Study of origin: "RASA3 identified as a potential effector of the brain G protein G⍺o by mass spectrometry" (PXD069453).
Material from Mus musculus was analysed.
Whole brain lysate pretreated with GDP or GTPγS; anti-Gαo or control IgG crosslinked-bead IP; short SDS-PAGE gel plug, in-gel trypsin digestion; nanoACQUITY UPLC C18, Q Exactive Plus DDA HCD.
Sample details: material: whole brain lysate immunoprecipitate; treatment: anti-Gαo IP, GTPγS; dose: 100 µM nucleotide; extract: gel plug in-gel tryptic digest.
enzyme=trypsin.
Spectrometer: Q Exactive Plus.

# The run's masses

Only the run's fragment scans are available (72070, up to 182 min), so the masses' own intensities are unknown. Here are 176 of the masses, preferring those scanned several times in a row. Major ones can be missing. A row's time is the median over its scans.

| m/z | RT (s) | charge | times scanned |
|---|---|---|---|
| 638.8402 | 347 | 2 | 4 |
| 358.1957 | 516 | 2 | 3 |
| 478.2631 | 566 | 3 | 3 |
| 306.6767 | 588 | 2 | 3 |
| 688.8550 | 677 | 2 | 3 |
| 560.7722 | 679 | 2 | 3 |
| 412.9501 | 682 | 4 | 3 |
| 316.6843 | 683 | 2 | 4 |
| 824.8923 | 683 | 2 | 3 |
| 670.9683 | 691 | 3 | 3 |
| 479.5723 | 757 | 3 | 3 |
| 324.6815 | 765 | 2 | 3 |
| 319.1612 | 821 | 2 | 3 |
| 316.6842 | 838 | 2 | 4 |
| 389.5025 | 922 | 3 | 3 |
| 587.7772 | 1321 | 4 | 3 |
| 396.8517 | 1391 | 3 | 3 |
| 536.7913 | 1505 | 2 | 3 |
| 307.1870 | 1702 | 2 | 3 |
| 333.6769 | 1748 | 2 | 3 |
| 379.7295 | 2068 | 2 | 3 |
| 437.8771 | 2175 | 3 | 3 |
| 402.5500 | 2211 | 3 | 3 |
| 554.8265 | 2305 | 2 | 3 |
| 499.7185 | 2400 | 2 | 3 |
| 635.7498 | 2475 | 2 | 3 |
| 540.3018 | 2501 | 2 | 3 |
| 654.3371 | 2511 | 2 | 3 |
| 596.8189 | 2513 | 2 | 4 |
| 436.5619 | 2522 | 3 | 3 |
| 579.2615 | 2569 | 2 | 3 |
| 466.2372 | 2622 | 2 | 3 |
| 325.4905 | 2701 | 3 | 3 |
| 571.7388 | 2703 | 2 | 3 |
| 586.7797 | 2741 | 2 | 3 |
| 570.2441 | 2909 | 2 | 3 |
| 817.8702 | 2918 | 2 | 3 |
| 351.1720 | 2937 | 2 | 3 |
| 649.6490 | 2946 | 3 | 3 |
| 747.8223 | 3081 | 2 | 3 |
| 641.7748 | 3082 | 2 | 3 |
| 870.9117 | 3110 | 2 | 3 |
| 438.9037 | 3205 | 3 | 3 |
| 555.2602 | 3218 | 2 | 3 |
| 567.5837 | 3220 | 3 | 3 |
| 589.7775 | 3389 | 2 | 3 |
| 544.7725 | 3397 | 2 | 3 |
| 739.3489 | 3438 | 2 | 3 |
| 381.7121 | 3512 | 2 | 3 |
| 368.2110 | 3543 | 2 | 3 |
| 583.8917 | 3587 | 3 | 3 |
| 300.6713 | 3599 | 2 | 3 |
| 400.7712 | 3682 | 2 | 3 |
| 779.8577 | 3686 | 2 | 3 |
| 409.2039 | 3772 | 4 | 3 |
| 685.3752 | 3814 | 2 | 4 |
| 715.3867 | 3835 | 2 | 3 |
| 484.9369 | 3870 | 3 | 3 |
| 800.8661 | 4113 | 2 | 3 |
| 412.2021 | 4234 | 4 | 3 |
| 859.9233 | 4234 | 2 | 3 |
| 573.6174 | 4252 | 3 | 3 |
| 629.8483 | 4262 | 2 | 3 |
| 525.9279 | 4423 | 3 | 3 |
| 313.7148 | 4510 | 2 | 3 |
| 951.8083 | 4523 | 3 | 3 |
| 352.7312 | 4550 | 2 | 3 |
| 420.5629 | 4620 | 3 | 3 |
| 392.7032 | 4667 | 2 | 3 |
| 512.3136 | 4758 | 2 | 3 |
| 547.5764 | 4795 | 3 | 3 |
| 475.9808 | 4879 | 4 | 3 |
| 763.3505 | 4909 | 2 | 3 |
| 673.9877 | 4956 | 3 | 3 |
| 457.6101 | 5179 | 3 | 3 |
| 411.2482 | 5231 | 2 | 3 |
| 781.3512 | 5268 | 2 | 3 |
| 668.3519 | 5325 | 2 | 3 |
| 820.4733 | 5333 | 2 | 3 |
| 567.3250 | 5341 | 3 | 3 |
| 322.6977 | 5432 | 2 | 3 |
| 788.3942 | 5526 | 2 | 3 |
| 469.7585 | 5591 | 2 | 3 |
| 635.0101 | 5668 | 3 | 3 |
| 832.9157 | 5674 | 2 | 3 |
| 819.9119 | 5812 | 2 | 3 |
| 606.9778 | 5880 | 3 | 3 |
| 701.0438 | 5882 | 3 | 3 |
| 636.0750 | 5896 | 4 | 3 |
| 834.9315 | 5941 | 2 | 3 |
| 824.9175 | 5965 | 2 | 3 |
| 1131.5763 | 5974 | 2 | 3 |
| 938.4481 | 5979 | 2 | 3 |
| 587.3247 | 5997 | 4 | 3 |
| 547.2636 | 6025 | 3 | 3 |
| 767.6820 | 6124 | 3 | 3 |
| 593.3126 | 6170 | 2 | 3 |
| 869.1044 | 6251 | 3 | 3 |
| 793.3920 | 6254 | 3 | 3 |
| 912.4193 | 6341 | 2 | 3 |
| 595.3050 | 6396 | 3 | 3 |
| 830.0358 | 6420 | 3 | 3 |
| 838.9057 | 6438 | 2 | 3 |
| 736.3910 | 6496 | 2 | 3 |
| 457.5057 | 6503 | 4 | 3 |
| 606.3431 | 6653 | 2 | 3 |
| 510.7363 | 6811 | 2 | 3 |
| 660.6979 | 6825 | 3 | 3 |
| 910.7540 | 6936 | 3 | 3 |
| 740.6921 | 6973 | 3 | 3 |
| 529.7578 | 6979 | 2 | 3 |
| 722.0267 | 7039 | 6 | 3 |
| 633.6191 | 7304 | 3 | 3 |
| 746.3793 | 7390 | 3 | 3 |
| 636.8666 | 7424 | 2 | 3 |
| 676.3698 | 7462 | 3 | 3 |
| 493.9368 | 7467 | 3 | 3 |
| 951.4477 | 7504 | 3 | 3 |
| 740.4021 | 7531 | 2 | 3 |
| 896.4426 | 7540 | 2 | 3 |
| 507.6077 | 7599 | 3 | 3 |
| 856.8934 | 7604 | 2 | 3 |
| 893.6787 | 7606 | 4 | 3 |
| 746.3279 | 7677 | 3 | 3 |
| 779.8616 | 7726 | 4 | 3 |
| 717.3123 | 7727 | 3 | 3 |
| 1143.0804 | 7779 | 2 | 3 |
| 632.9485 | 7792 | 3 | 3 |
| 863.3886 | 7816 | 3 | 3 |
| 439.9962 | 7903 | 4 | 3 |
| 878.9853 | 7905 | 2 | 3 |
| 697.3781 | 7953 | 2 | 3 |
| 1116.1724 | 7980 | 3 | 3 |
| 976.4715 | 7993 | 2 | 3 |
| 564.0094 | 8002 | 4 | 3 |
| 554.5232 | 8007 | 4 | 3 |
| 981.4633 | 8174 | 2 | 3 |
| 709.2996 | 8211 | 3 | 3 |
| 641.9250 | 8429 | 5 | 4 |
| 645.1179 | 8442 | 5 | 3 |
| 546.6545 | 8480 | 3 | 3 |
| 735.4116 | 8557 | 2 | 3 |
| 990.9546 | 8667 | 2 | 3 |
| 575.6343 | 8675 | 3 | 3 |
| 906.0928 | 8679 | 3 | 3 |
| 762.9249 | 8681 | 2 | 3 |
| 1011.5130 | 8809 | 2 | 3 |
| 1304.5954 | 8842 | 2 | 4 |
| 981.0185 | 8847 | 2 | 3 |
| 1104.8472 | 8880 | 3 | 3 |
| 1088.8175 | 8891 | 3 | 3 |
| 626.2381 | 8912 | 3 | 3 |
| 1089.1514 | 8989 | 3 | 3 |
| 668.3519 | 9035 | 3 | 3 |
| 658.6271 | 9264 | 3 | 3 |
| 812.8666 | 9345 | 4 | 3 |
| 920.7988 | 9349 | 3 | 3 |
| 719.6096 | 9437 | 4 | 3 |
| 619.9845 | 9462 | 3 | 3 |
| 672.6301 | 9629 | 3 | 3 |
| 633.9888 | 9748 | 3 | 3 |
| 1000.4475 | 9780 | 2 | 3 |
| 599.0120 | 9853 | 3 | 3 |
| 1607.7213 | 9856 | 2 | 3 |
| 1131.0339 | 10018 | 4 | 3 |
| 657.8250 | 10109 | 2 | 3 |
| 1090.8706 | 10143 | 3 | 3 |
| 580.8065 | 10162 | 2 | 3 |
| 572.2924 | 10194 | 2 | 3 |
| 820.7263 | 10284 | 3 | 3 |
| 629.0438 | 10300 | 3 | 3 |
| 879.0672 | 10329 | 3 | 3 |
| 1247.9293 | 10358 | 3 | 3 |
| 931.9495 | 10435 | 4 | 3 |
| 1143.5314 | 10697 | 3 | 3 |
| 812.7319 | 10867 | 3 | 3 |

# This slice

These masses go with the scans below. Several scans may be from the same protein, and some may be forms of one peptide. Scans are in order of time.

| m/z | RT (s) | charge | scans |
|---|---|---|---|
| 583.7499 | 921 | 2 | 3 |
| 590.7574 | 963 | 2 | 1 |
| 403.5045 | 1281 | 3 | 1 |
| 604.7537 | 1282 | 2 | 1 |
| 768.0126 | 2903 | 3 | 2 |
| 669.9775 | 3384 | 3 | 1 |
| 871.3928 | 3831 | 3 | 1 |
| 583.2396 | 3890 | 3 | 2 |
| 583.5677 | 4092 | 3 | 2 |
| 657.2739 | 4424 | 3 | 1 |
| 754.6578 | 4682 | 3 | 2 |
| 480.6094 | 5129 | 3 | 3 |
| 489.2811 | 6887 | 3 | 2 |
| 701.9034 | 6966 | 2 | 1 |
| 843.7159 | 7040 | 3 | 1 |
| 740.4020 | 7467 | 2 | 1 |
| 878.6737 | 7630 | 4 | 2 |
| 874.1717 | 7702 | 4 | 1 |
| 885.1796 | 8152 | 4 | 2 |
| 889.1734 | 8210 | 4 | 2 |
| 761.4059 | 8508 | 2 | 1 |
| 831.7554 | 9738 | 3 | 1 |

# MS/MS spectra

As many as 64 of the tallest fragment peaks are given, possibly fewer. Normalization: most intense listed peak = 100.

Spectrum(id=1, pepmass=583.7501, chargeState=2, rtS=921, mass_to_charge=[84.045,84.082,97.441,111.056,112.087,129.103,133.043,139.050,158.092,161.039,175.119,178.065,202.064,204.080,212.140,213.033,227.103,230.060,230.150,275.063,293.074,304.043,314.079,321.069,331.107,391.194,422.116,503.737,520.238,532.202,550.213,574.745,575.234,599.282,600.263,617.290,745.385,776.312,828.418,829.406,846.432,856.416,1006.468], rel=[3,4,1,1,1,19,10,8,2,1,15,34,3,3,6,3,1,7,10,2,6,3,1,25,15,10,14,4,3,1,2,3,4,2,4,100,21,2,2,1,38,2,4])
Ions assigned: 175.119 is y1, 391.194 is y3, 520.238 is y4, 617.290 is y5, 745.385 is y6, 846.432 is y7, 1006.468 is y8, 503.737 is y8^2, 321.069 is b2, 422.116 is b3, 550.213 is b4, 776.312 is b6, 158.092 is y1-NH3, 599.282 is y5-H2O, 600.263 is y5-NH3, 828.418 is y7-H2O, 829.406 is y7-NH3, 532.202 is b4-H2O, 133.043 is a1, 293.074 is a2, 574.745 is precursor-H2O^2, 575.234 is precursor-NH3^2, 212.140 is internal-TK-H2O, 227.103 is internal-PE, 230.150 is internal-TK, 84.045 is imm E-H2O, 84.082 is imm K-NH3, 112.087 is imm R-NH3
Top hit: C(+57.02)C(+57.02)TKPESER [firm, 99%]
From: Albumin (ALB, P02769, Bos taurus), a common contaminant

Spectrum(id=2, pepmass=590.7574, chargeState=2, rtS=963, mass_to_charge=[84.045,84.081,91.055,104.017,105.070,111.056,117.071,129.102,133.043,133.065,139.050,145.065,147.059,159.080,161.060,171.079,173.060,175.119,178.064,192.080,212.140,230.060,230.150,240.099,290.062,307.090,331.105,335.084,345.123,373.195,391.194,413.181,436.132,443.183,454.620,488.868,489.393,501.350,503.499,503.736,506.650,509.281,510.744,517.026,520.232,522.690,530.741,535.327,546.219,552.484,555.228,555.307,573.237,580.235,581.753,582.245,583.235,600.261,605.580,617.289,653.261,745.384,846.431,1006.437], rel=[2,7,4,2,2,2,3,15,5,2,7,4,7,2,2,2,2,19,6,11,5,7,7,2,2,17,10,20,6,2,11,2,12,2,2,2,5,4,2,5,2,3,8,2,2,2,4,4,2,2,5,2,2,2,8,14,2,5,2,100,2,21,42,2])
Relative to scan 1, this peptide measures about 14.01 Da heavier. Shared peaks include that scan's y1, y3, y4, y5, y6 and y7. Moved by the same mass, divided by the ion's charge: scan 1's b2 to 335.084, b3 to 436.132, y8^2 to 510.744.
Ions assigned: 175.119 is y1, 391.194 is y3, 520.232 is y4, 617.289 is y5, 745.384 is y6, 373.195 is y6^2, 846.431 is y7, 510.744 is y8^2, 335.084 is b2, 436.132 is b3, 600.261 is y5-NH3, 546.219 is b4-H2O, 133.043 is a1, 307.090 is a2, 581.753 is precursor-H2O^2, 582.245 is precursor-NH3^2, 212.140 is internal-TK-H2O, 230.150 is internal-TK, 84.045 is imm E-H2O, 84.081 is imm K-NH3
Top hit: C(+57.02)C(+71.04)TKPESER [good, 90%]
From: Albumin (ALB, P02769, Bos taurus), a common contaminant

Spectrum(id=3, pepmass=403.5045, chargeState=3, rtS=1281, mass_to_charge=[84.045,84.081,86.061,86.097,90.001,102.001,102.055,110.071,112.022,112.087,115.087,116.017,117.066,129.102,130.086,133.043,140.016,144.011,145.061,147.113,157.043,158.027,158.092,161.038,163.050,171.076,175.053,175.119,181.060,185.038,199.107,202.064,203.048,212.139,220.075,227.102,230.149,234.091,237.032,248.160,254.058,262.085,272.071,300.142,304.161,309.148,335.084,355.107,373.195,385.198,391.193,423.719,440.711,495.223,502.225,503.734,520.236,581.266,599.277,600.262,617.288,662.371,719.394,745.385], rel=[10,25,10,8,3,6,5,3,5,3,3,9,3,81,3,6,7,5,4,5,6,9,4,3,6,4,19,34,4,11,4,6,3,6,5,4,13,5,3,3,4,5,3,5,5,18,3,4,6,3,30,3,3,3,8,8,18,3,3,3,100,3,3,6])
Compared with scan 1, this peptide measures about 42.01 Da heavier. Recurring here: scan 1's y1, y3, y4, y5, y6 and y8^2.
Ions assigned: 175.119 is y1, 304.161 is y2, 391.193 is y3, 520.236 is y4, 617.288 is y5, 309.148 is y5^2, 745.385 is y6, 373.195 is y6^2, 423.719 is y7^2, 503.734 is y8^2, 203.048 is b1, 158.092 is y1-NH3, 502.225 is y4-H2O, 599.277 is y5-H2O, 600.262 is y5-NH3, 300.142 is y5-H2O^2, 495.223 is y8-NH3^2, 175.053 is a1, 335.084 is a2, 199.107 is internal-PE-CO, 212.139 is internal-TK-H2O, 227.102 is internal-PE, 230.149 is internal-TK, 234.091 is internal-C(+57.02)T-CO, 262.085 is internal-C(+57.02)T, 84.045 is imm E-H2O, 84.081 is imm K-NH3, 102.055 is imm E, 112.087 is imm R-NH3, 133.043 is imm C(cam)
Top hit: (+42.01)-C(+57.02)C(+57.02)TKPESER [good, 90%]
From: Albumin (ALB, P02769, Bos taurus), a common contaminant

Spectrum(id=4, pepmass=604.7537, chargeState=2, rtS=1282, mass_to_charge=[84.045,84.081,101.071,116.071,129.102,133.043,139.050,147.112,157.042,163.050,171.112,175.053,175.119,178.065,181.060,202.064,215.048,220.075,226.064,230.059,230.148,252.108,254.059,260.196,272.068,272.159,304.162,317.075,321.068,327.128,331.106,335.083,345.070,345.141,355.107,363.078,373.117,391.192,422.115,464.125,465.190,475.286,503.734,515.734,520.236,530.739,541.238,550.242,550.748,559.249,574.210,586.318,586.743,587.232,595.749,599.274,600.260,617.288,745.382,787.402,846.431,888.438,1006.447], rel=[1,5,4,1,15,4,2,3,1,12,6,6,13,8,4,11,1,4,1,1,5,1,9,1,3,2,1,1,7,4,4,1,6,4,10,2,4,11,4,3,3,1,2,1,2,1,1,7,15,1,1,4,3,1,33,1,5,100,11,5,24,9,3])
The same neutral mass as scan 3, at another charge and at about the same time. Recurring here: that scan's y1, y2, y3, y4, y5, y6 and y8^2.
Ions assigned: 175.119 is y1, 304.162 is y2, 391.192 is y3, 520.236 is y4, 617.288 is y5, 745.382 is y6, 846.431 is y7, 503.734 is y8^2, 363.078 is b2, 464.125 is b3, 345.141 is b5^2, 252.108 is y4-NH3^2, 599.274 is y5-H2O, 600.260 is y5-NH3, 345.070 is b2-H2O, 574.210 is b4-H2O, 175.053 is a1, 335.083 is a2, 595.749 is precursor-H2O^2, 230.148 is internal-TK, 84.045 is imm E-H2O, 84.081 is imm K-NH3, 133.043 is imm C(cam)
Top hit: (+42.01)-C(+57.02)C(+57.02)TKPESER [good, 90%]
From: Albumin (ALB, P02769, Bos taurus), a common contaminant

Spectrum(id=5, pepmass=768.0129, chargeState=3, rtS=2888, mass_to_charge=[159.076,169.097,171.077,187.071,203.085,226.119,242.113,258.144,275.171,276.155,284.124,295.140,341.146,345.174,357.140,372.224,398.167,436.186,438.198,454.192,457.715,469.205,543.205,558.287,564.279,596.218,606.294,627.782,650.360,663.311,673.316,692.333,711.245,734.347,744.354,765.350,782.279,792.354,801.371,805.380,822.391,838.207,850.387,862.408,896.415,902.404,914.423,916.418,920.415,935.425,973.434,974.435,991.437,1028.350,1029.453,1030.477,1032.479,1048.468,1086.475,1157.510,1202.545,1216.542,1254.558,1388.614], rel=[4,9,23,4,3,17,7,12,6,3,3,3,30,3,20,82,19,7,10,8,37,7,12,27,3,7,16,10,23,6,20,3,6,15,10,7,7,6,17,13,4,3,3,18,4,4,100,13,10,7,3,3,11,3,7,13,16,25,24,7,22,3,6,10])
Ions assigned: -
Top hit: not identified

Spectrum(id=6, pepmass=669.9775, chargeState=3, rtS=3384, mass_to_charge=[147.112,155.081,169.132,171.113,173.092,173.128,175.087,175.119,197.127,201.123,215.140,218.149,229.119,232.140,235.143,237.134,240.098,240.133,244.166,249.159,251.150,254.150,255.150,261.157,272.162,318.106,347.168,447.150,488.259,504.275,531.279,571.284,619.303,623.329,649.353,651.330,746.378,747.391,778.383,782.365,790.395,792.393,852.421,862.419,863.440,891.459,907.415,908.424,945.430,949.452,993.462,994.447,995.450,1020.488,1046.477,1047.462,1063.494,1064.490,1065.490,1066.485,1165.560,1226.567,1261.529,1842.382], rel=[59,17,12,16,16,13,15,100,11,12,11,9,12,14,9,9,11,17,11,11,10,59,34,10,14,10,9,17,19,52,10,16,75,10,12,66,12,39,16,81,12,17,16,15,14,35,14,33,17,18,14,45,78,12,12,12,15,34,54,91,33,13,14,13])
Ions assigned: 175.119 is y1, 504.275 is y4, 619.303 is y5, 747.391 is y6, 862.419 is y7, 949.452 is y8, 1063.494 is y9, 1226.567 is y10, 488.259 is b4, 651.330 is b5, 782.365 is b6, 945.430 is b7, 1261.529 is b10, 1046.477 is y9-NH3, 237.134 is b2-NH3, 623.329 is a5
Top hit: RPYAYMYNSDKDTVER [firm, 99%]
From: Kinesin-like protein KIF1A (Kif1a, P33173)

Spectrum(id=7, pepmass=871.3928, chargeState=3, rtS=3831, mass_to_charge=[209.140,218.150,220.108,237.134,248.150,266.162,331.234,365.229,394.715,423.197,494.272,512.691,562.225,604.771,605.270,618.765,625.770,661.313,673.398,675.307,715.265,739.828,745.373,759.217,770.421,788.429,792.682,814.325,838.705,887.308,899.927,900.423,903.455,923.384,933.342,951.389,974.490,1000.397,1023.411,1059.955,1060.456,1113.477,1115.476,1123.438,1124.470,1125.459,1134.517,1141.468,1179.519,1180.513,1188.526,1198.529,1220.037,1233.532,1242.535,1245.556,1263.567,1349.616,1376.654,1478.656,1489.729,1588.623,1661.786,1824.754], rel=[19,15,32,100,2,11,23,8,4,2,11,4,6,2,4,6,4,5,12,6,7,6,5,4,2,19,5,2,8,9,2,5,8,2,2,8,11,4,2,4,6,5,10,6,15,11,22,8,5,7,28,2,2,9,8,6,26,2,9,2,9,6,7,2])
Ions assigned: 218.150 is y2, 331.234 is y3, 673.398 is y6, 788.429 is y7, 394.715 is y7^2, 903.455 is y8, 974.490 is y9, 1134.517 is y10, 1263.567 is y11, 1376.654 is y12, 1489.729 is y13, 745.373 is y13^2, 1661.786 is y15, 899.927 is y16^2, 1059.955 is y18^2, 1124.470 is y19^2, 1188.526 is y20^2, 792.682 is y20^3, 237.134 is b2, 365.229 is b3, 494.272 is b4, 814.325 is b6, 951.389 is b7, 1123.438 is b9, 562.225 is b9^2, 618.765 is b10^2, 1349.616 is b11, 675.307 is b11^2, 1478.656 is b12, 739.828 is b12^2, 1824.754 is b15, 1141.468 is b19^2, 1233.532 is b21^2, 770.421 is y7-H2O, 1245.556 is y11-H2O, 1115.476 is y19-H2O^2, 1179.519 is y20-H2O^2, 209.140 is a2, 266.162 is internal-HK, 423.197 is internal-HGDL, 900.423 is y16^2 M+1, 1060.456 is y18^2 M+1
Top hit: VHKEC(+57.02)C(+57.02)HGDLLEC(+57.02)ADDRADLAK [firm, 99%]
From: Albumin (ALB, P02769, Bos taurus), a common contaminant

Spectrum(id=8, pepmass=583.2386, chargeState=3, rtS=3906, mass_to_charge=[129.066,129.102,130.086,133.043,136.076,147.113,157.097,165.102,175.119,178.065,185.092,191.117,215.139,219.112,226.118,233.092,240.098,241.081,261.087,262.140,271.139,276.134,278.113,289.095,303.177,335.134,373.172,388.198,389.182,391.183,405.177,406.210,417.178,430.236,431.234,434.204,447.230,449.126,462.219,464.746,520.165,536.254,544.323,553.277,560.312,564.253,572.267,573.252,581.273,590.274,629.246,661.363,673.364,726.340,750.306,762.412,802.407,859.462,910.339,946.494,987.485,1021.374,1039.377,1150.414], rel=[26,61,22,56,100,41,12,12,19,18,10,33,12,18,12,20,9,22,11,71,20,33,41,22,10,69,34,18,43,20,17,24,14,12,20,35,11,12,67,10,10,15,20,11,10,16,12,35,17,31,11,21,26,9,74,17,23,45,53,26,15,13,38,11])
Ions assigned: 147.113 is y1, 262.140 is y2, 391.183 is y3, 462.219 is y4, 590.274 is y5, 750.306 is y6, 910.339 is y7, 1039.377 is y8, 278.113 is b2, 335.134 is b3, 434.204 is b4, 581.273 is b5, 129.102 is y1-H2O, 130.086 is y1-NH3, 373.172 is y3-H2O, 572.267 is y5-H2O, 573.252 is y5-NH3, 1021.374 is y8-H2O, 1150.414 is y9-NH3, 261.087 is b2-NH3, 417.178 is b4-NH3, 406.210 is a4, 553.277 is a5, 157.097 is internal-GV, 271.139 is internal-NGV, 276.134 is internal-FQ, 289.095 is internal-C(+57.02)Q, 405.177 is internal-FQE, 449.126 is internal-C(+57.02)C(+57.02)Q, 520.165 is internal-C(+57.02)C(+57.02)QA, 133.043 is imm C(cam), 136.076 is imm Y
Top hit: YNGVFQEC(+57.02)C(+57.02)QAEDK [firm, 99%]
From: Albumin (ALB, P02769, Bos taurus), a common contaminant

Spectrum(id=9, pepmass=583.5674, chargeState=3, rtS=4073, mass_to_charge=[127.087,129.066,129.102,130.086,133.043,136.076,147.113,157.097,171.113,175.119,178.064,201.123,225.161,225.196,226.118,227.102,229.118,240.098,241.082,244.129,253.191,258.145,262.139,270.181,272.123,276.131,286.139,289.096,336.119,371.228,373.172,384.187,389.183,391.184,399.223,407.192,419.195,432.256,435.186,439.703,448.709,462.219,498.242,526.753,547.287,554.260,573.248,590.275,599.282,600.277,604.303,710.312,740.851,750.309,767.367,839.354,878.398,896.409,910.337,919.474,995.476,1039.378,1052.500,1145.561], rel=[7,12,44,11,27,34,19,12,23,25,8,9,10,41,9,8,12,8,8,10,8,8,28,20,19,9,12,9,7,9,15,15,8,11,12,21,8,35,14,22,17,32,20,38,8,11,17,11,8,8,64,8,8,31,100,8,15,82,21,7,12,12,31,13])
Against scan 8, this peptide measures about 0.99 Da heavier. The peaks in common include that scan's y1, y2, y3, y4, y5, y6, y7 and y8. Shifted by that mass: scan 8's b3 to 336.119, b4 to 435.186.
Ions assigned: 147.113 is y1, 262.139 is y2, 391.184 is y3, 462.219 is y4, 590.275 is y5, 750.309 is y6, 910.337 is y7, 1039.378 is y8, 336.119 is b3, 435.186 is b4, 710.312 is b6, 839.354 is b7, 129.102 is y1-H2O, 130.086 is y1-NH3, 244.129 is y2-H2O, 373.172 is y3-H2O, 573.248 is y5-NH3, 407.192 is a4, 272.123 is internal-N(+0.98)GV, 419.195 is internal-N(+0.98)GVF, 133.043 is imm C(cam), 136.076 is imm Y
Top hit: YN(+0.98)GVFQEC(+57.02)C(+57.02)QAEDK [firm, 98%]
From: Albumin (ALB, P02769, Bos taurus), a common contaminant

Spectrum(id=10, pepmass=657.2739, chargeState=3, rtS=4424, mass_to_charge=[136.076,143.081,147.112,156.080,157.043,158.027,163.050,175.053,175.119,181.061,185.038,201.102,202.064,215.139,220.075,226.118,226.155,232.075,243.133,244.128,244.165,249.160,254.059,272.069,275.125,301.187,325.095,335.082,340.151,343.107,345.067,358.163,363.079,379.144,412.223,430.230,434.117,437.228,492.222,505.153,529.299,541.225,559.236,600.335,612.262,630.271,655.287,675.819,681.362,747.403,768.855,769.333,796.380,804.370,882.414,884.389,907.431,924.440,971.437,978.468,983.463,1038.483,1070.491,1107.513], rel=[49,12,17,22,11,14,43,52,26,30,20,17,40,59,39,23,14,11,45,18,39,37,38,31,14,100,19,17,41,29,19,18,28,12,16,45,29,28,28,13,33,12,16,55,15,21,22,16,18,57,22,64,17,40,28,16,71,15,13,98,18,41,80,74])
Ions assigned: 147.112 is y1, 244.165 is y2, 301.187 is y3, 430.230 is y4, 529.299 is y5, 600.335 is y6, 747.403 is y7, 907.431 is y8, 978.468 is y9, 1107.513 is y10, 675.819 is y12^2, 768.855 is y14^2, 804.370 is y15^2, 884.389 is y16^2, 363.079 is b2, 434.117 is b3, 505.153 is b4, 226.155 is y2-H2O, 412.223 is y4-H2O, 345.067 is b2-H2O, 175.053 is a1, 335.082 is a2, 143.081 is internal-AA, 232.075 is internal-C(+57.02)A, 244.128 is internal-DK, 379.144 is internal-AC(+57.02)F
Top hit: (+42.01)-C(+57.02)C(+57.02)AADDKEAC(+57.02)FAVEGPK [good, 90%]
From: Albumin (ALB, P02769, Bos taurus), a common contaminant

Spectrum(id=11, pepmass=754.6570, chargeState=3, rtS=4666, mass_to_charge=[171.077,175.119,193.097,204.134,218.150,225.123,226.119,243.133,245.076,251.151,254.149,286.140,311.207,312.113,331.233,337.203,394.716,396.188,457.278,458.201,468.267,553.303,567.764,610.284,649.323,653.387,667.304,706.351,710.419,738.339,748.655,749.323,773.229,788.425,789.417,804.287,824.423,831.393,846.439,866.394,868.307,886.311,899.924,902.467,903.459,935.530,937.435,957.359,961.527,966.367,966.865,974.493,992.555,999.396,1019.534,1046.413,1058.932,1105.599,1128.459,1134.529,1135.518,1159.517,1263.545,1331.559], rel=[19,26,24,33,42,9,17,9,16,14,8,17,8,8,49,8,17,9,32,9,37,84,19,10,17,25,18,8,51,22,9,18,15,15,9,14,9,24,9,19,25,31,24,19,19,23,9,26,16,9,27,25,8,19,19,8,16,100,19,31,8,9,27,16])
Against scan 7, the neutral mass is about 350.21 Da lighter. The peaks in common include scan 7's y2, y3, y7, y7^2, y8, y9, y10 and y16^2. Moved by the same mass, divided by the ion's charge: that scan's b9 to 773.229 (b6 here), b11 to 999.396 (b8 here), b19^2 to 966.367 (b16^2 here).
Ions assigned: 218.150 is y2, 331.233 is y3, 337.203 is y6^2, 788.425 is y7, 394.716 is y7^2, 903.459 is y8, 974.493 is y9, 1134.529 is y10, 567.764 is y10^2, 831.393 is y15^2, 899.924 is y16^2, 773.229 is b6, 886.311 is b7, 999.396 is b8, 966.367 is b16^2, 868.307 is b7-H2O, 957.359 is b16-H2O^2, 748.655 is precursor-H2O^3, 286.140 is internal-GDL, 458.201 is internal-ADDR
Top hit: EC(+57.02)C(+71.04)HGDLLEC(+57.02)ADDRADLAK [fair, 75%]
From: Albumin (ALB, P02769, Bos taurus), a common contaminant, if the peptide is right

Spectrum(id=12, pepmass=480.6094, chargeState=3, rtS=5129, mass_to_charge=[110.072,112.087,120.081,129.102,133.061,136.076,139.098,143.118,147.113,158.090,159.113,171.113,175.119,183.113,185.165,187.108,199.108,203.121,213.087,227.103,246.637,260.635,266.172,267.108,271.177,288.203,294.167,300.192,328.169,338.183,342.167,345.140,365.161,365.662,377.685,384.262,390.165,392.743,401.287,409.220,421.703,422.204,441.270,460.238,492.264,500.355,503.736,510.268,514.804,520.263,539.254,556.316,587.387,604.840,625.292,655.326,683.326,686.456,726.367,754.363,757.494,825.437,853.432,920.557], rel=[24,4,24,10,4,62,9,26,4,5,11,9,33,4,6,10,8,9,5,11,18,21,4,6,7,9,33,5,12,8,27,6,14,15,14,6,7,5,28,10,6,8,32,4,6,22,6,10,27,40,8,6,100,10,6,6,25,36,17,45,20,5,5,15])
Ions assigned: 175.119 is y1, 288.203 is y2, 401.287 is y3, 500.355 is y4, 587.387 is y5, 686.456 is y6, 757.494 is y7, 920.557 is y8, 294.167 is b2, 520.263 is b4, 260.635 is b4^2, 683.326 is b5, 342.167 is b5^2, 754.363 is b6, 377.685 is b6^2, 853.432 is b7, 158.090 is y1-NH3, 271.177 is y2-NH3, 384.262 is y3-NH3, 187.108 is b3-H2O^2, 266.172 is a2, 492.264 is a4, 655.326 is a5, 726.367 is a6, 825.437 is a7, 143.118 is internal-AV-CO, 171.113 is internal-AV, 199.108 is internal-PE-CO, 227.103 is internal-PE, 300.192 is internal-SVL, 390.165 is internal-PEY, 110.072 is imm H, 112.087 is imm R-NH3, 136.076 is imm Y
Top hit: RHPEYAVSVLLR [firm, 99%]
From: Albumin (ALB, P02769, Bos taurus), a common contaminant

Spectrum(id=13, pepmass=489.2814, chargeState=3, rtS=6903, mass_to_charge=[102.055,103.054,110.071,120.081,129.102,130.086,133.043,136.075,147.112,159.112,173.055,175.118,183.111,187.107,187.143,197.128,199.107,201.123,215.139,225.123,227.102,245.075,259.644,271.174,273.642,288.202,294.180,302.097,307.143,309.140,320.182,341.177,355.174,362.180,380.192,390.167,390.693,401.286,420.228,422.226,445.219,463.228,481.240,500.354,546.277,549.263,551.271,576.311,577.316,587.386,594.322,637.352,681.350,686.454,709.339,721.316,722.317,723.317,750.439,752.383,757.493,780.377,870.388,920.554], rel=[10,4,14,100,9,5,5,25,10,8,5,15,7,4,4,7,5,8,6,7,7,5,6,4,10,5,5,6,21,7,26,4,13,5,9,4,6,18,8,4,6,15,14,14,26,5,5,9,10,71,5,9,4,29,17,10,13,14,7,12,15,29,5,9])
Relative to scan 12, this peptide measures about 26.02 Da heavier. Shared peaks include scan 12's y1, y2, y3, y4, y5, y6, y7 and y8. Shifted by that mass, divided by the ion's charge: scan 12's b2 to 320.182, b4 to 546.277, b4^2 to 273.642, b5 to 709.339, b5^2 to 355.174.
Ions assigned: 175.118 is y1, 288.202 is y2, 401.286 is y3, 500.354 is y4, 587.386 is y5, 686.454 is y6, 757.493 is y7, 920.554 is y8, 320.182 is b2, 546.277 is b4, 273.642 is b4^2, 709.339 is b5, 355.174 is b5^2, 780.377 is b6, 390.693 is b6^2, 271.174 is y2-NH3, 637.352 is b11-H2O^2, 681.350 is a5, 752.383 is a6, 159.112 is internal-VS-CO, 187.107 is internal-VS, 199.107 is internal-PE-CO, 227.102 is internal-PE, 390.167 is internal-PEY, 102.055 is imm E, 110.071 is imm H, 136.075 is imm Y
Top hit: (+26.02)-RHPEYAVSVLLR [good, 90%]
From: Albumin (ALB, P02769, Bos taurus), a common contaminant

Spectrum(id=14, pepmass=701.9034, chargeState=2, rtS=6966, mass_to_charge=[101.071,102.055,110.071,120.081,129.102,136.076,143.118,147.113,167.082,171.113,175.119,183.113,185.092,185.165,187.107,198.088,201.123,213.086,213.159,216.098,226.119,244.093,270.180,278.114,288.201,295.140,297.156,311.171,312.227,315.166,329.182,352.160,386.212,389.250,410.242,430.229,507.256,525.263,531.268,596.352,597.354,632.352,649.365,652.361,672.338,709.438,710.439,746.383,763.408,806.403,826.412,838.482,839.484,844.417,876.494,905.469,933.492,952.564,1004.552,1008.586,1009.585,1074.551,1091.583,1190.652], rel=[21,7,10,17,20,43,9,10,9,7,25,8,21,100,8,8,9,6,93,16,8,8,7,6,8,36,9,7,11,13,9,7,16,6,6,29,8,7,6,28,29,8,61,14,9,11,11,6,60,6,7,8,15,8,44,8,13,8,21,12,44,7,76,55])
Ions assigned: 175.119 is y1, 288.201 is y2, 389.250 is y3, 649.365 is y5, 763.408 is y6, 876.494 is y7, 1004.552 is y8, 1091.583 is y9, 1190.652 is y10, 213.159 is b2, 312.227 is b3, 746.383 is y6-NH3, 1074.551 is y9-NH3, 185.165 is a2, 187.107 is internal-VS, 198.088 is internal-SQ-H2O, 216.098 is internal-SQ, 297.156 is internal-VSQ-H2O, 311.171 is internal-SQL-H2O, 315.166 is internal-VSQ, 329.182 is internal-SQL, 101.071 is imm Q, 136.076 is imm Y
Top hit: LVVSQLNPYTLR [firm, 99%]
From: Adhesion G protein-coupled receptor L1 (Adgrl1, Q80TR1)

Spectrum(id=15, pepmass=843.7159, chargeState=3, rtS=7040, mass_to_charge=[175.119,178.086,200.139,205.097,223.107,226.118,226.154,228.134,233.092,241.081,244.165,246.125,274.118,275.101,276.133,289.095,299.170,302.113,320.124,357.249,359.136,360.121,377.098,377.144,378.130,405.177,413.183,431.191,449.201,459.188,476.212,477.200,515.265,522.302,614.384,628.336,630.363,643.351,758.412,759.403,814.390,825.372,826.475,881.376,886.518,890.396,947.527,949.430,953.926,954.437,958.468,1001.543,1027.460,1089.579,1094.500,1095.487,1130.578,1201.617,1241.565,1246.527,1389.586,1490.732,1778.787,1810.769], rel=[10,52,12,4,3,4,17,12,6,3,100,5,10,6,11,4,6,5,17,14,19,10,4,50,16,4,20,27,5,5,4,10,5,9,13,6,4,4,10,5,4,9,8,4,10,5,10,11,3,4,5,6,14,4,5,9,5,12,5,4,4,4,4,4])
Ions assigned: 244.165 is y2, 357.249 is y3, 630.363 is y5, 758.412 is y7, 886.518 is y8, 1001.543 is y9, 1130.578 is y10, 1201.617 is y11, 825.372 is y14^2, 1778.787 is y15, 953.926 is y16^2, 1027.460 is y17^2, 320.124 is b2, 377.144 is b3, 476.212 is b4, 226.154 is y2-H2O, 881.376 is y15-NH3^2, 302.113 is b2-H2O, 359.136 is b3-H2O, 360.121 is b3-NH3, 459.188 is b4-NH3, 178.086 is a1, 276.133 is internal-FQ, 289.095 is internal-C(+57.02)Q, 405.177 is internal-FQE
Top hit: (+42.01)-YNGVFQEC(+57.02)C(+57.02)QAEDKGAC(+57.02)LLPK [good, 85%]
From: Albumin (ALB, P02769, Bos taurus), a common contaminant

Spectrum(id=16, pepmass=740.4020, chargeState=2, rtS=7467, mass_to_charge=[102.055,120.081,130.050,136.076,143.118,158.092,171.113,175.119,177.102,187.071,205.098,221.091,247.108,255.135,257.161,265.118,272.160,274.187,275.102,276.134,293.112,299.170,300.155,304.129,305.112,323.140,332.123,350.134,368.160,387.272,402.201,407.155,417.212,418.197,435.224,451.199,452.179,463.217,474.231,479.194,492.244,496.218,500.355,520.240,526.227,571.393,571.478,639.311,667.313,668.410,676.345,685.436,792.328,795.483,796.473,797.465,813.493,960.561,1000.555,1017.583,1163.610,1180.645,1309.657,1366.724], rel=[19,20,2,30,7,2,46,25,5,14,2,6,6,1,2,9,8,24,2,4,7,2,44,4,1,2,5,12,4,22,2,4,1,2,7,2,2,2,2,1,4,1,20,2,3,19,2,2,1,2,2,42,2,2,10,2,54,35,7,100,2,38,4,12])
Ions assigned: 175.119 is y1, 274.187 is y2, 387.272 is y3, 500.355 is y4, 571.393 is y5, 685.436 is y6, 813.493 is y7, 960.561 is y8, 1017.583 is y9, 1180.645 is y10, 171.113 is b2, 300.155 is b3, 463.217 is b4, 520.240 is b5, 667.313 is b6, 158.092 is y1-NH3, 257.161 is y2-NH3, 668.410 is y6-NH3, 796.473 is y7-NH3, 1000.555 is y9-NH3, 143.118 is a2, 272.160 is a3, 435.224 is a4, 492.244 is a5, 639.311 is a6, 177.102 is internal-GF-CO, 187.071 is internal-GE, 205.098 is internal-GF, 221.091 is internal-YG, 265.118 is internal-EY-CO, 275.102 is internal-EY-H2O, 276.134 is internal-FQ, 293.112 is internal-EY, 299.170 is internal-NAI, 332.123 is internal-GEY-H2O, 350.134 is internal-GEY, 368.160 is internal-YGF, 407.155 is internal-GEYG, 496.218 is internal-YGFQ, 102.055 is imm E, 120.081 is imm F, 136.076 is imm Y
Top hit: LGEYGFQNAILVR [tentative, 50%]; else LGEYGFQNALIVR [tentative, 50%]
The sequence fits with Ile and with Leu.
From: Albumin (ALB, P02769, Bos taurus), a common contaminant

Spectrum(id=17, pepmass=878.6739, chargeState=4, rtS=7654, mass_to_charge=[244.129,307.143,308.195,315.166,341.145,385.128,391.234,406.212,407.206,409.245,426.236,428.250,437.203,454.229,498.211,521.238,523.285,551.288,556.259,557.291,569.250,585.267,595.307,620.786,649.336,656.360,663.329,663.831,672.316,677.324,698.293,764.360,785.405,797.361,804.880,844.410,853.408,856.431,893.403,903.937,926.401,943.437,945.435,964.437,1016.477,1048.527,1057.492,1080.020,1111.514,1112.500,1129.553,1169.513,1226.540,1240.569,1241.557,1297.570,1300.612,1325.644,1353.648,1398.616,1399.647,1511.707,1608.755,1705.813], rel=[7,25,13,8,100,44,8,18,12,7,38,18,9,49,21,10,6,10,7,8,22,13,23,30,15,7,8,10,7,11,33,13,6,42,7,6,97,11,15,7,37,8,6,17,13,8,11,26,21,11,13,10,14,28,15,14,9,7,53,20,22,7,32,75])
Ions assigned: 307.143 is y2, 406.212 is y3, 521.238 is y4, 649.336 is y5, 764.360 is y6, 893.403 is y7, 964.437 is y8, 1111.514 is y9, 556.259 is y9^2, 1226.540 is y10, 1297.570 is y11, 1398.616 is y12, 1511.707 is y13, 1608.755 is y14, 804.880 is y14^2, 1705.813 is y15, 853.408 is y15^2, 1080.020 is y19^2, 385.128 is b3, 498.211 is b4, 569.250 is b5, 698.293 is b6, 797.361 is b7, 926.401 is b8, 1169.513 is b10, 585.267 is b10^2, 1240.569 is b11, 620.786 is b11^2, 1353.648 is b12, 677.324 is b12^2, 903.937 is b16^2, 844.410 is y15-H2O^2, 1048.527 is b19-H2O^2, 1325.644 is a12, 244.129 is internal-KD, 308.195 is internal-LPP, 315.166 is internal-KDA, 341.145 is internal-PEN, 409.245 is internal-PPLT, 428.250 is internal-KDAI, 454.229 is internal-IPEN, 595.307 is internal-PPLTAD
Top hit: SHC(+57.02)IAEVEKDAIPENLPPLTADFAEDKDVC(+57.02)K [firm, 99%]
From: Albumin (ALB, P02769, Bos taurus), a common contaminant

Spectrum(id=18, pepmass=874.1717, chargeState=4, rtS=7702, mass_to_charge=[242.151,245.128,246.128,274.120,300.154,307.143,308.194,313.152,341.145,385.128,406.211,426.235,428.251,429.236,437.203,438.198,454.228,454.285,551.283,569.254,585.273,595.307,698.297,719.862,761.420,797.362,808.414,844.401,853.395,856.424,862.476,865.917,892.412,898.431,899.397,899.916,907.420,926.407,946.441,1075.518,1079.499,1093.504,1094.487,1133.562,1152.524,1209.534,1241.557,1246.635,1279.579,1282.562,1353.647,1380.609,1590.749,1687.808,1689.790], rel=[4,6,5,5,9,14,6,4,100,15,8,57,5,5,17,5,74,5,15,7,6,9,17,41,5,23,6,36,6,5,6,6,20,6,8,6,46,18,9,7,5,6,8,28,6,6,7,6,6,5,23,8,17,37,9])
Ions assigned: 307.143 is y2, 406.211 is y3, 438.198 is y7^2, 946.441 is y8, 1093.504 is y9, 1279.579 is y11, 1380.609 is y12, 1590.749 is y14, 1687.808 is y15, 844.401 is y15^2, 385.128 is b3, 569.254 is b5, 698.297 is b6, 797.362 is b7, 926.407 is b8, 585.273 is b10^2, 1353.647 is b12, 300.154 is internal-AEV, 341.145 is internal-PEN, 428.251 is internal-KDAI, 454.228 is internal-IPEN, 551.283 is internal-PENLP, 595.307 is internal-PPLTAD
Top hit: SHC(+57.02)IAEVEKDAIPENLPPLTADFAED(-18.01)KDVC(+57.02)K [speculative, 30%]; else SHC(+57.02)IAEVEKDAIPENLPPLTADFAEDKD(-18.01)VC(+57.02)K [speculative, 30%]; else SHC(+57.02)IAEVEKDAIPENLPPLTADFAE(-18.01)DKDVC(+57.02)K [speculative, 20%]
The doubt is over which residue is modified.
From: Albumin (ALB, P02769, Bos taurus), a common contaminant

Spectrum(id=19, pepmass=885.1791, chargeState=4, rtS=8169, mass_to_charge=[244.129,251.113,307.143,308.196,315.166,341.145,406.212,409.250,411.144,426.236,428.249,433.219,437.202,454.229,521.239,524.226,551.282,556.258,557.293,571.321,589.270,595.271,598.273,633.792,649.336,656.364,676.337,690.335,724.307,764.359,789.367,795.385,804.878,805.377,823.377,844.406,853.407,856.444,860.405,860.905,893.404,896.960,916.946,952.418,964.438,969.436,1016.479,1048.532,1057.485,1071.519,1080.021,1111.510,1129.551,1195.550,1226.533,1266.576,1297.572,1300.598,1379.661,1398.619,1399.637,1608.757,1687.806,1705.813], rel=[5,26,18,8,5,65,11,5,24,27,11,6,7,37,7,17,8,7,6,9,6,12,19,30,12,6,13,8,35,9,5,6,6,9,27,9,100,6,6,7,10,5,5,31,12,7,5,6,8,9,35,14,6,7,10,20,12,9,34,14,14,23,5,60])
Compared with scan 17, this peptide measures about 26.02 Da heavier. Recurring here: scan 17's y10, y11, y12, y14, y14^2, y15, y15^2 and y19^2. Shifted by that mass: that scan's b3 to 411.144, b4 to 524.226, b5 to 595.271, b6 to 724.307, b7 to 823.377.
Ions assigned: 307.143 is y2, 406.212 is y3, 521.239 is y4, 649.336 is y5, 764.359 is y6, 893.404 is y7, 964.438 is y8, 1111.510 is y9, 556.258 is y9^2, 1226.533 is y10, 1297.572 is y11, 1398.619 is y12, 1608.757 is y14, 804.878 is y14^2, 1705.813 is y15, 853.407 is y15^2, 1080.021 is y19^2, 251.113 is b2, 411.144 is b3, 524.226 is b4, 595.271 is b5, 724.307 is b6, 823.377 is b7, 952.418 is b8, 1195.550 is b10, 598.273 is b10^2, 1266.576 is b11, 633.792 is b11^2, 1379.661 is b12, 690.335 is b12^2, 860.405 is b15^2, 916.946 is b16^2, 676.337 is b18^3, 1687.806 is y15-H2O, 844.406 is y15-H2O^2, 589.270 is b10-H2O^2, 795.385 is a7, 244.129 is internal-KD, 308.196 is internal-LPP, 315.166 is internal-KDA, 341.145 is internal-PEN, 428.249 is internal-KDAI, 454.229 is internal-IPEN, 551.282 is internal-PENLP, 805.377 is y14^2 M+1, 860.905 is b15^2 M+1
Top hit: (+26.02)-SHC(+57.02)IAEVEKDAIPENLPPLTADFAEDKDVC(+57.02)K [good, 85%]
From: Albumin (ALB, P02769, Bos taurus), a common contaminant

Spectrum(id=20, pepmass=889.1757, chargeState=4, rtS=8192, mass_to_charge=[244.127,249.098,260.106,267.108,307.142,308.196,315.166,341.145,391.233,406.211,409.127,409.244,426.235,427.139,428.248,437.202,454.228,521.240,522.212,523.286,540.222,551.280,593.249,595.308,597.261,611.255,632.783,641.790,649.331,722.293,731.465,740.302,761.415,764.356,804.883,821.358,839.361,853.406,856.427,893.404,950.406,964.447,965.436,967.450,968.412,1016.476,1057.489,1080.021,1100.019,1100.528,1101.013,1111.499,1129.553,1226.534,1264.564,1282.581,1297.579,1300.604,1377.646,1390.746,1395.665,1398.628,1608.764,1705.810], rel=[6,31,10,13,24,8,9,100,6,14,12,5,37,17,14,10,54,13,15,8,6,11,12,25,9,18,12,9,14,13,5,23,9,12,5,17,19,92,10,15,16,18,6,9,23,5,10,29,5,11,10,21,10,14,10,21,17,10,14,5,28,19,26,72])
Compared with scan 17, this peptide measures about 42.01 Da heavier. The peaks in common include scan 17's y10, y11, y12, y14, y14^2, y15, y15^2 and y19^2. Shifted by that mass: that scan's b3 to 427.139, b4 to 540.222, b5 to 611.255, b6 to 740.302, b7 to 839.361.
Ions assigned: 307.142 is y2, 406.211 is y3, 521.240 is y4, 649.331 is y5, 764.356 is y6, 893.404 is y7, 964.447 is y8, 1111.499 is y9, 1226.534 is y10, 1297.579 is y11, 1398.628 is y12, 1608.764 is y14, 804.883 is y14^2, 1705.810 is y15, 853.406 is y15^2, 1080.021 is y19^2, 267.108 is b2, 427.139 is b3, 540.222 is b4, 611.255 is b5, 740.302 is b6, 839.361 is b7, 968.412 is b8, 1282.581 is b11, 641.790 is b11^2, 1395.665 is b12, 249.098 is b2-H2O, 409.127 is b3-H2O, 522.212 is b4-H2O, 593.249 is b5-H2O, 722.293 is b6-H2O, 821.358 is b7-H2O, 950.406 is b8-H2O, 597.261 is b10-H2O^2, 1264.564 is b11-H2O, 632.783 is b11-H2O^2, 1377.646 is b12-H2O, 244.127 is internal-KD, 260.106 is internal-VC(+57.02), 308.196 is internal-LPP, 315.166 is internal-KDA, 341.145 is internal-PEN, 409.244 is internal-PPLT, 428.248 is internal-KDAI, 454.228 is internal-IPEN, 551.280 is internal-PENLP, 595.308 is internal-PPLTAD
Top hit: (+42.01)-SHC(+57.02)IAEVEKDAIPENLPPLTADFAEDKDVC(+57.02)K [good, 90%]
From: Albumin (ALB, P02769, Bos taurus), a common contaminant

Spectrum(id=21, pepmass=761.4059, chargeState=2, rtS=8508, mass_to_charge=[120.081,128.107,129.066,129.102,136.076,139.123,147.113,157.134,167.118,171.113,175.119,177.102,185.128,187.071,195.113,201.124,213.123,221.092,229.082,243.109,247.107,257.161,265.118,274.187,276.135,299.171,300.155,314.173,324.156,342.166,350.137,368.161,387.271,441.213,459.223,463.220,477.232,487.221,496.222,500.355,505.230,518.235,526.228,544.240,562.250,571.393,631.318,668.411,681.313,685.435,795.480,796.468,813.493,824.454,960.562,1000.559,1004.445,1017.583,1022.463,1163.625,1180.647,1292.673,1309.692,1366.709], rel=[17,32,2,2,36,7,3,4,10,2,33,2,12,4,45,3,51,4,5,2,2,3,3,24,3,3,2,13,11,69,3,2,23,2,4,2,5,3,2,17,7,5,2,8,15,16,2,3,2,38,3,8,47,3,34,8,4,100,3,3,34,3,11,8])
Ions assigned: 175.119 is y1, 274.187 is y2, 387.271 is y3, 500.355 is y4, 571.393 is y5, 685.435 is y6, 813.493 is y7, 960.562 is y8, 1017.583 is y9, 1180.647 is y10, 1309.692 is y11, 1366.709 is y12, 213.123 is b2, 342.166 is b3, 505.230 is b4, 562.250 is b5, 1022.463 is b9, 257.161 is y2-NH3, 668.411 is y6-NH3, 796.468 is y7-NH3, 1000.559 is y9-NH3, 1163.625 is y10-NH3, 1292.673 is y11-NH3, 195.113 is b2-H2O, 324.156 is b3-H2O, 487.221 is b4-H2O, 544.240 is b5-H2O, 1004.445 is b9-H2O, 128.107 is a1, 185.128 is a2, 314.173 is a3, 477.232 is a4, 187.071 is internal-GE, 221.092 is internal-YG, 243.109 is internal-QN, 276.135 is internal-FQ, 299.171 is internal-NAI, 350.137 is internal-GEY, 368.161 is internal-YGF, 496.222 is internal-YGFQ, 120.081 is imm F, 136.076 is imm Y
Top hit: (+42.01)-LGEYGFQNAILVR [tentative, 45%]; else (+42.01)-LGEYGFQNALIVR [tentative, 45%]
The sequence fits with Ile and with Leu.
From: Albumin (ALB, P02769, Bos taurus), a common contaminant

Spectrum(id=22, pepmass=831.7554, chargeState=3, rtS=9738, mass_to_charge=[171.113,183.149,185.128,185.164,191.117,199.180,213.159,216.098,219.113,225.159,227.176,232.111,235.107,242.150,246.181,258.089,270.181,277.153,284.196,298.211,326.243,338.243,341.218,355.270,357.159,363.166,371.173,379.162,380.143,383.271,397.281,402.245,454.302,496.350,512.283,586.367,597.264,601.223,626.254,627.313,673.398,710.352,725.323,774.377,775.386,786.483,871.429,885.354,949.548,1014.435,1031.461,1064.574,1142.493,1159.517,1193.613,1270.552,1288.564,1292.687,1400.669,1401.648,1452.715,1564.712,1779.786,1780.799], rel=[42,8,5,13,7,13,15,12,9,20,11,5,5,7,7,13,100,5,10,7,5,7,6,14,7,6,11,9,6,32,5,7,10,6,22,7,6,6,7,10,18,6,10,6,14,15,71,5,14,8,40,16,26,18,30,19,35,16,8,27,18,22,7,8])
Ions assigned: 246.181 is y2, 512.283 is y4, 627.313 is y5, 774.377 is y6, 871.429 is y7, 1031.461 is y8, 1159.517 is y9, 1288.564 is y10, 1401.648 is y11, 1564.712 is y12, 1779.786 is y14, 171.113 is b2, 270.181 is b3, 496.350 is b5, 1014.435 is y8-NH3, 1142.493 is y9-NH3, 1270.552 is y10-H2O, 185.128 is internal-IA, 185.164 is internal-LV-CO, 191.117 is internal-AF-CO, 199.180 is internal-LI-CO, 213.159 is internal-LV, 216.098 is internal-SQ, 219.113 is internal-AF, 227.176 is internal-LI, 235.107 is internal-FS, 258.089 is internal-C(+57.02)P, 277.153 is internal-YL, 298.211 is internal-LIA, 326.243 is internal-LVL, 363.166 is internal-FSQ, 379.162 is internal-SQY, 397.281 is internal-VLIA, 626.254 is internal-PFDEH, 725.323 is internal-PFDEHV, 1780.799 is y14 M+1
Top hit: GLVLIAFSQYLQ(+0.98)QC(+57.02)PFDEHVK [firm, 98%]
From: Albumin (ALB, P02769, Bos taurus), a common contaminant

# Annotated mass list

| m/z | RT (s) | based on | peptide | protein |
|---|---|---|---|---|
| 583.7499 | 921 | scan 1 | C(+57.02)C(+57.02)TKPESER | ALB of Bos taurus, a contaminant |
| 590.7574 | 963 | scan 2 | C(+57.02)C(+71.04)TKPESER | ALB of Bos taurus, a contaminant |
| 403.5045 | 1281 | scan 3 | (+42.01)-C(+57.02)C(+57.02)TKPESER | ALB of Bos taurus, a contaminant |
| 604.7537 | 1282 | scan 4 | (+42.01)-C(+57.02)C(+57.02)TKPESER | ALB of Bos taurus, a contaminant |
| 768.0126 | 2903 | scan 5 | not assigned | - |
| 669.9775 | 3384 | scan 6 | RPYAYMYNSDKDTVER | Kif1a |
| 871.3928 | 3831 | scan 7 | VHKEC(+57.02)C(+57.02)HGDLLEC(+57.02)ADDRADLAK | ALB of Bos taurus, a contaminant |
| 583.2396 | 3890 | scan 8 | YNGVFQEC(+57.02)C(+57.02)QAEDK | ALB of Bos taurus, a contaminant |
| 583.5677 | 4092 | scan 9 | YN(+0.98)GVFQEC(+57.02)C(+57.02)QAEDK | ALB of Bos taurus, a contaminant |
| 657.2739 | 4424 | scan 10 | (+42.01)-C(+57.02)C(+57.02)AADDKEAC(+57.02)FAVEGPK | ALB of Bos taurus, a contaminant |
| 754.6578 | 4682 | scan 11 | EC(+57.02)C(+71.04)HGDLLEC(+57.02)ADDRADLAK (uncertain) | ALB of Bos taurus, a contaminant, if the peptide is right |
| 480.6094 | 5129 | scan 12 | RHPEYAVSVLLR | ALB of Bos taurus, a contaminant |
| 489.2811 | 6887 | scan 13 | (+26.02)-RHPEYAVSVLLR | ALB of Bos taurus, a contaminant |
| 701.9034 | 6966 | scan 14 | LVVSQLNPYTLR | Adgrl1 |
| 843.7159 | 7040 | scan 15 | (+42.01)-YNGVFQEC(+57.02)C(+57.02)QAEDKGAC(+57.02)LLPK | ALB of Bos taurus, a contaminant |
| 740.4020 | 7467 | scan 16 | LGEYGFQNAILVR (I or L uncertain) | ALB of Bos taurus, a contaminant |
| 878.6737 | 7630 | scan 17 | SHC(+57.02)IAEVEKDAIPENLPPLTADFAEDKDVC(+57.02)K | ALB of Bos taurus, a contaminant |
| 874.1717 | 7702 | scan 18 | SHC(+57.02)IAEVEKDAIPENLPPLTADFAED(-18.01)KDVC(+57.02)K (site uncertain) | ALB of Bos taurus, a contaminant |
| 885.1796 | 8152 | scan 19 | (+26.02)-SHC(+57.02)IAEVEKDAIPENLPPLTADFAEDKDVC(+57.02)K | ALB of Bos taurus, a contaminant |
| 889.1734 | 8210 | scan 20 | (+42.01)-SHC(+57.02)IAEVEKDAIPENLPPLTADFAEDKDVC(+57.02)K | ALB of Bos taurus, a contaminant |
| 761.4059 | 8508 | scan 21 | (+42.01)-LGEYGFQNAILVR (I or L uncertain) | ALB of Bos taurus, a contaminant |
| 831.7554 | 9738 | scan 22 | GLVLIAFSQYLQ(+0.98)QC(+57.02)PFDEHVK | ALB of Bos taurus, a contaminant |

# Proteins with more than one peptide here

- Scans 1, 2, 3, 4, 7, 8, 9, 10, 12, 13, 15, 16, 17, 18, 19, 20, 21 and 22: 9 peptides of Albumin (ALB, P02769, Bos taurus), a common contaminant. These scans cover residues 45-65, 184-204, 264-285, 310-340, 360-371, 421-433, 460-468 and 581-597 of its 607 residues. Scan 11 may belong here too.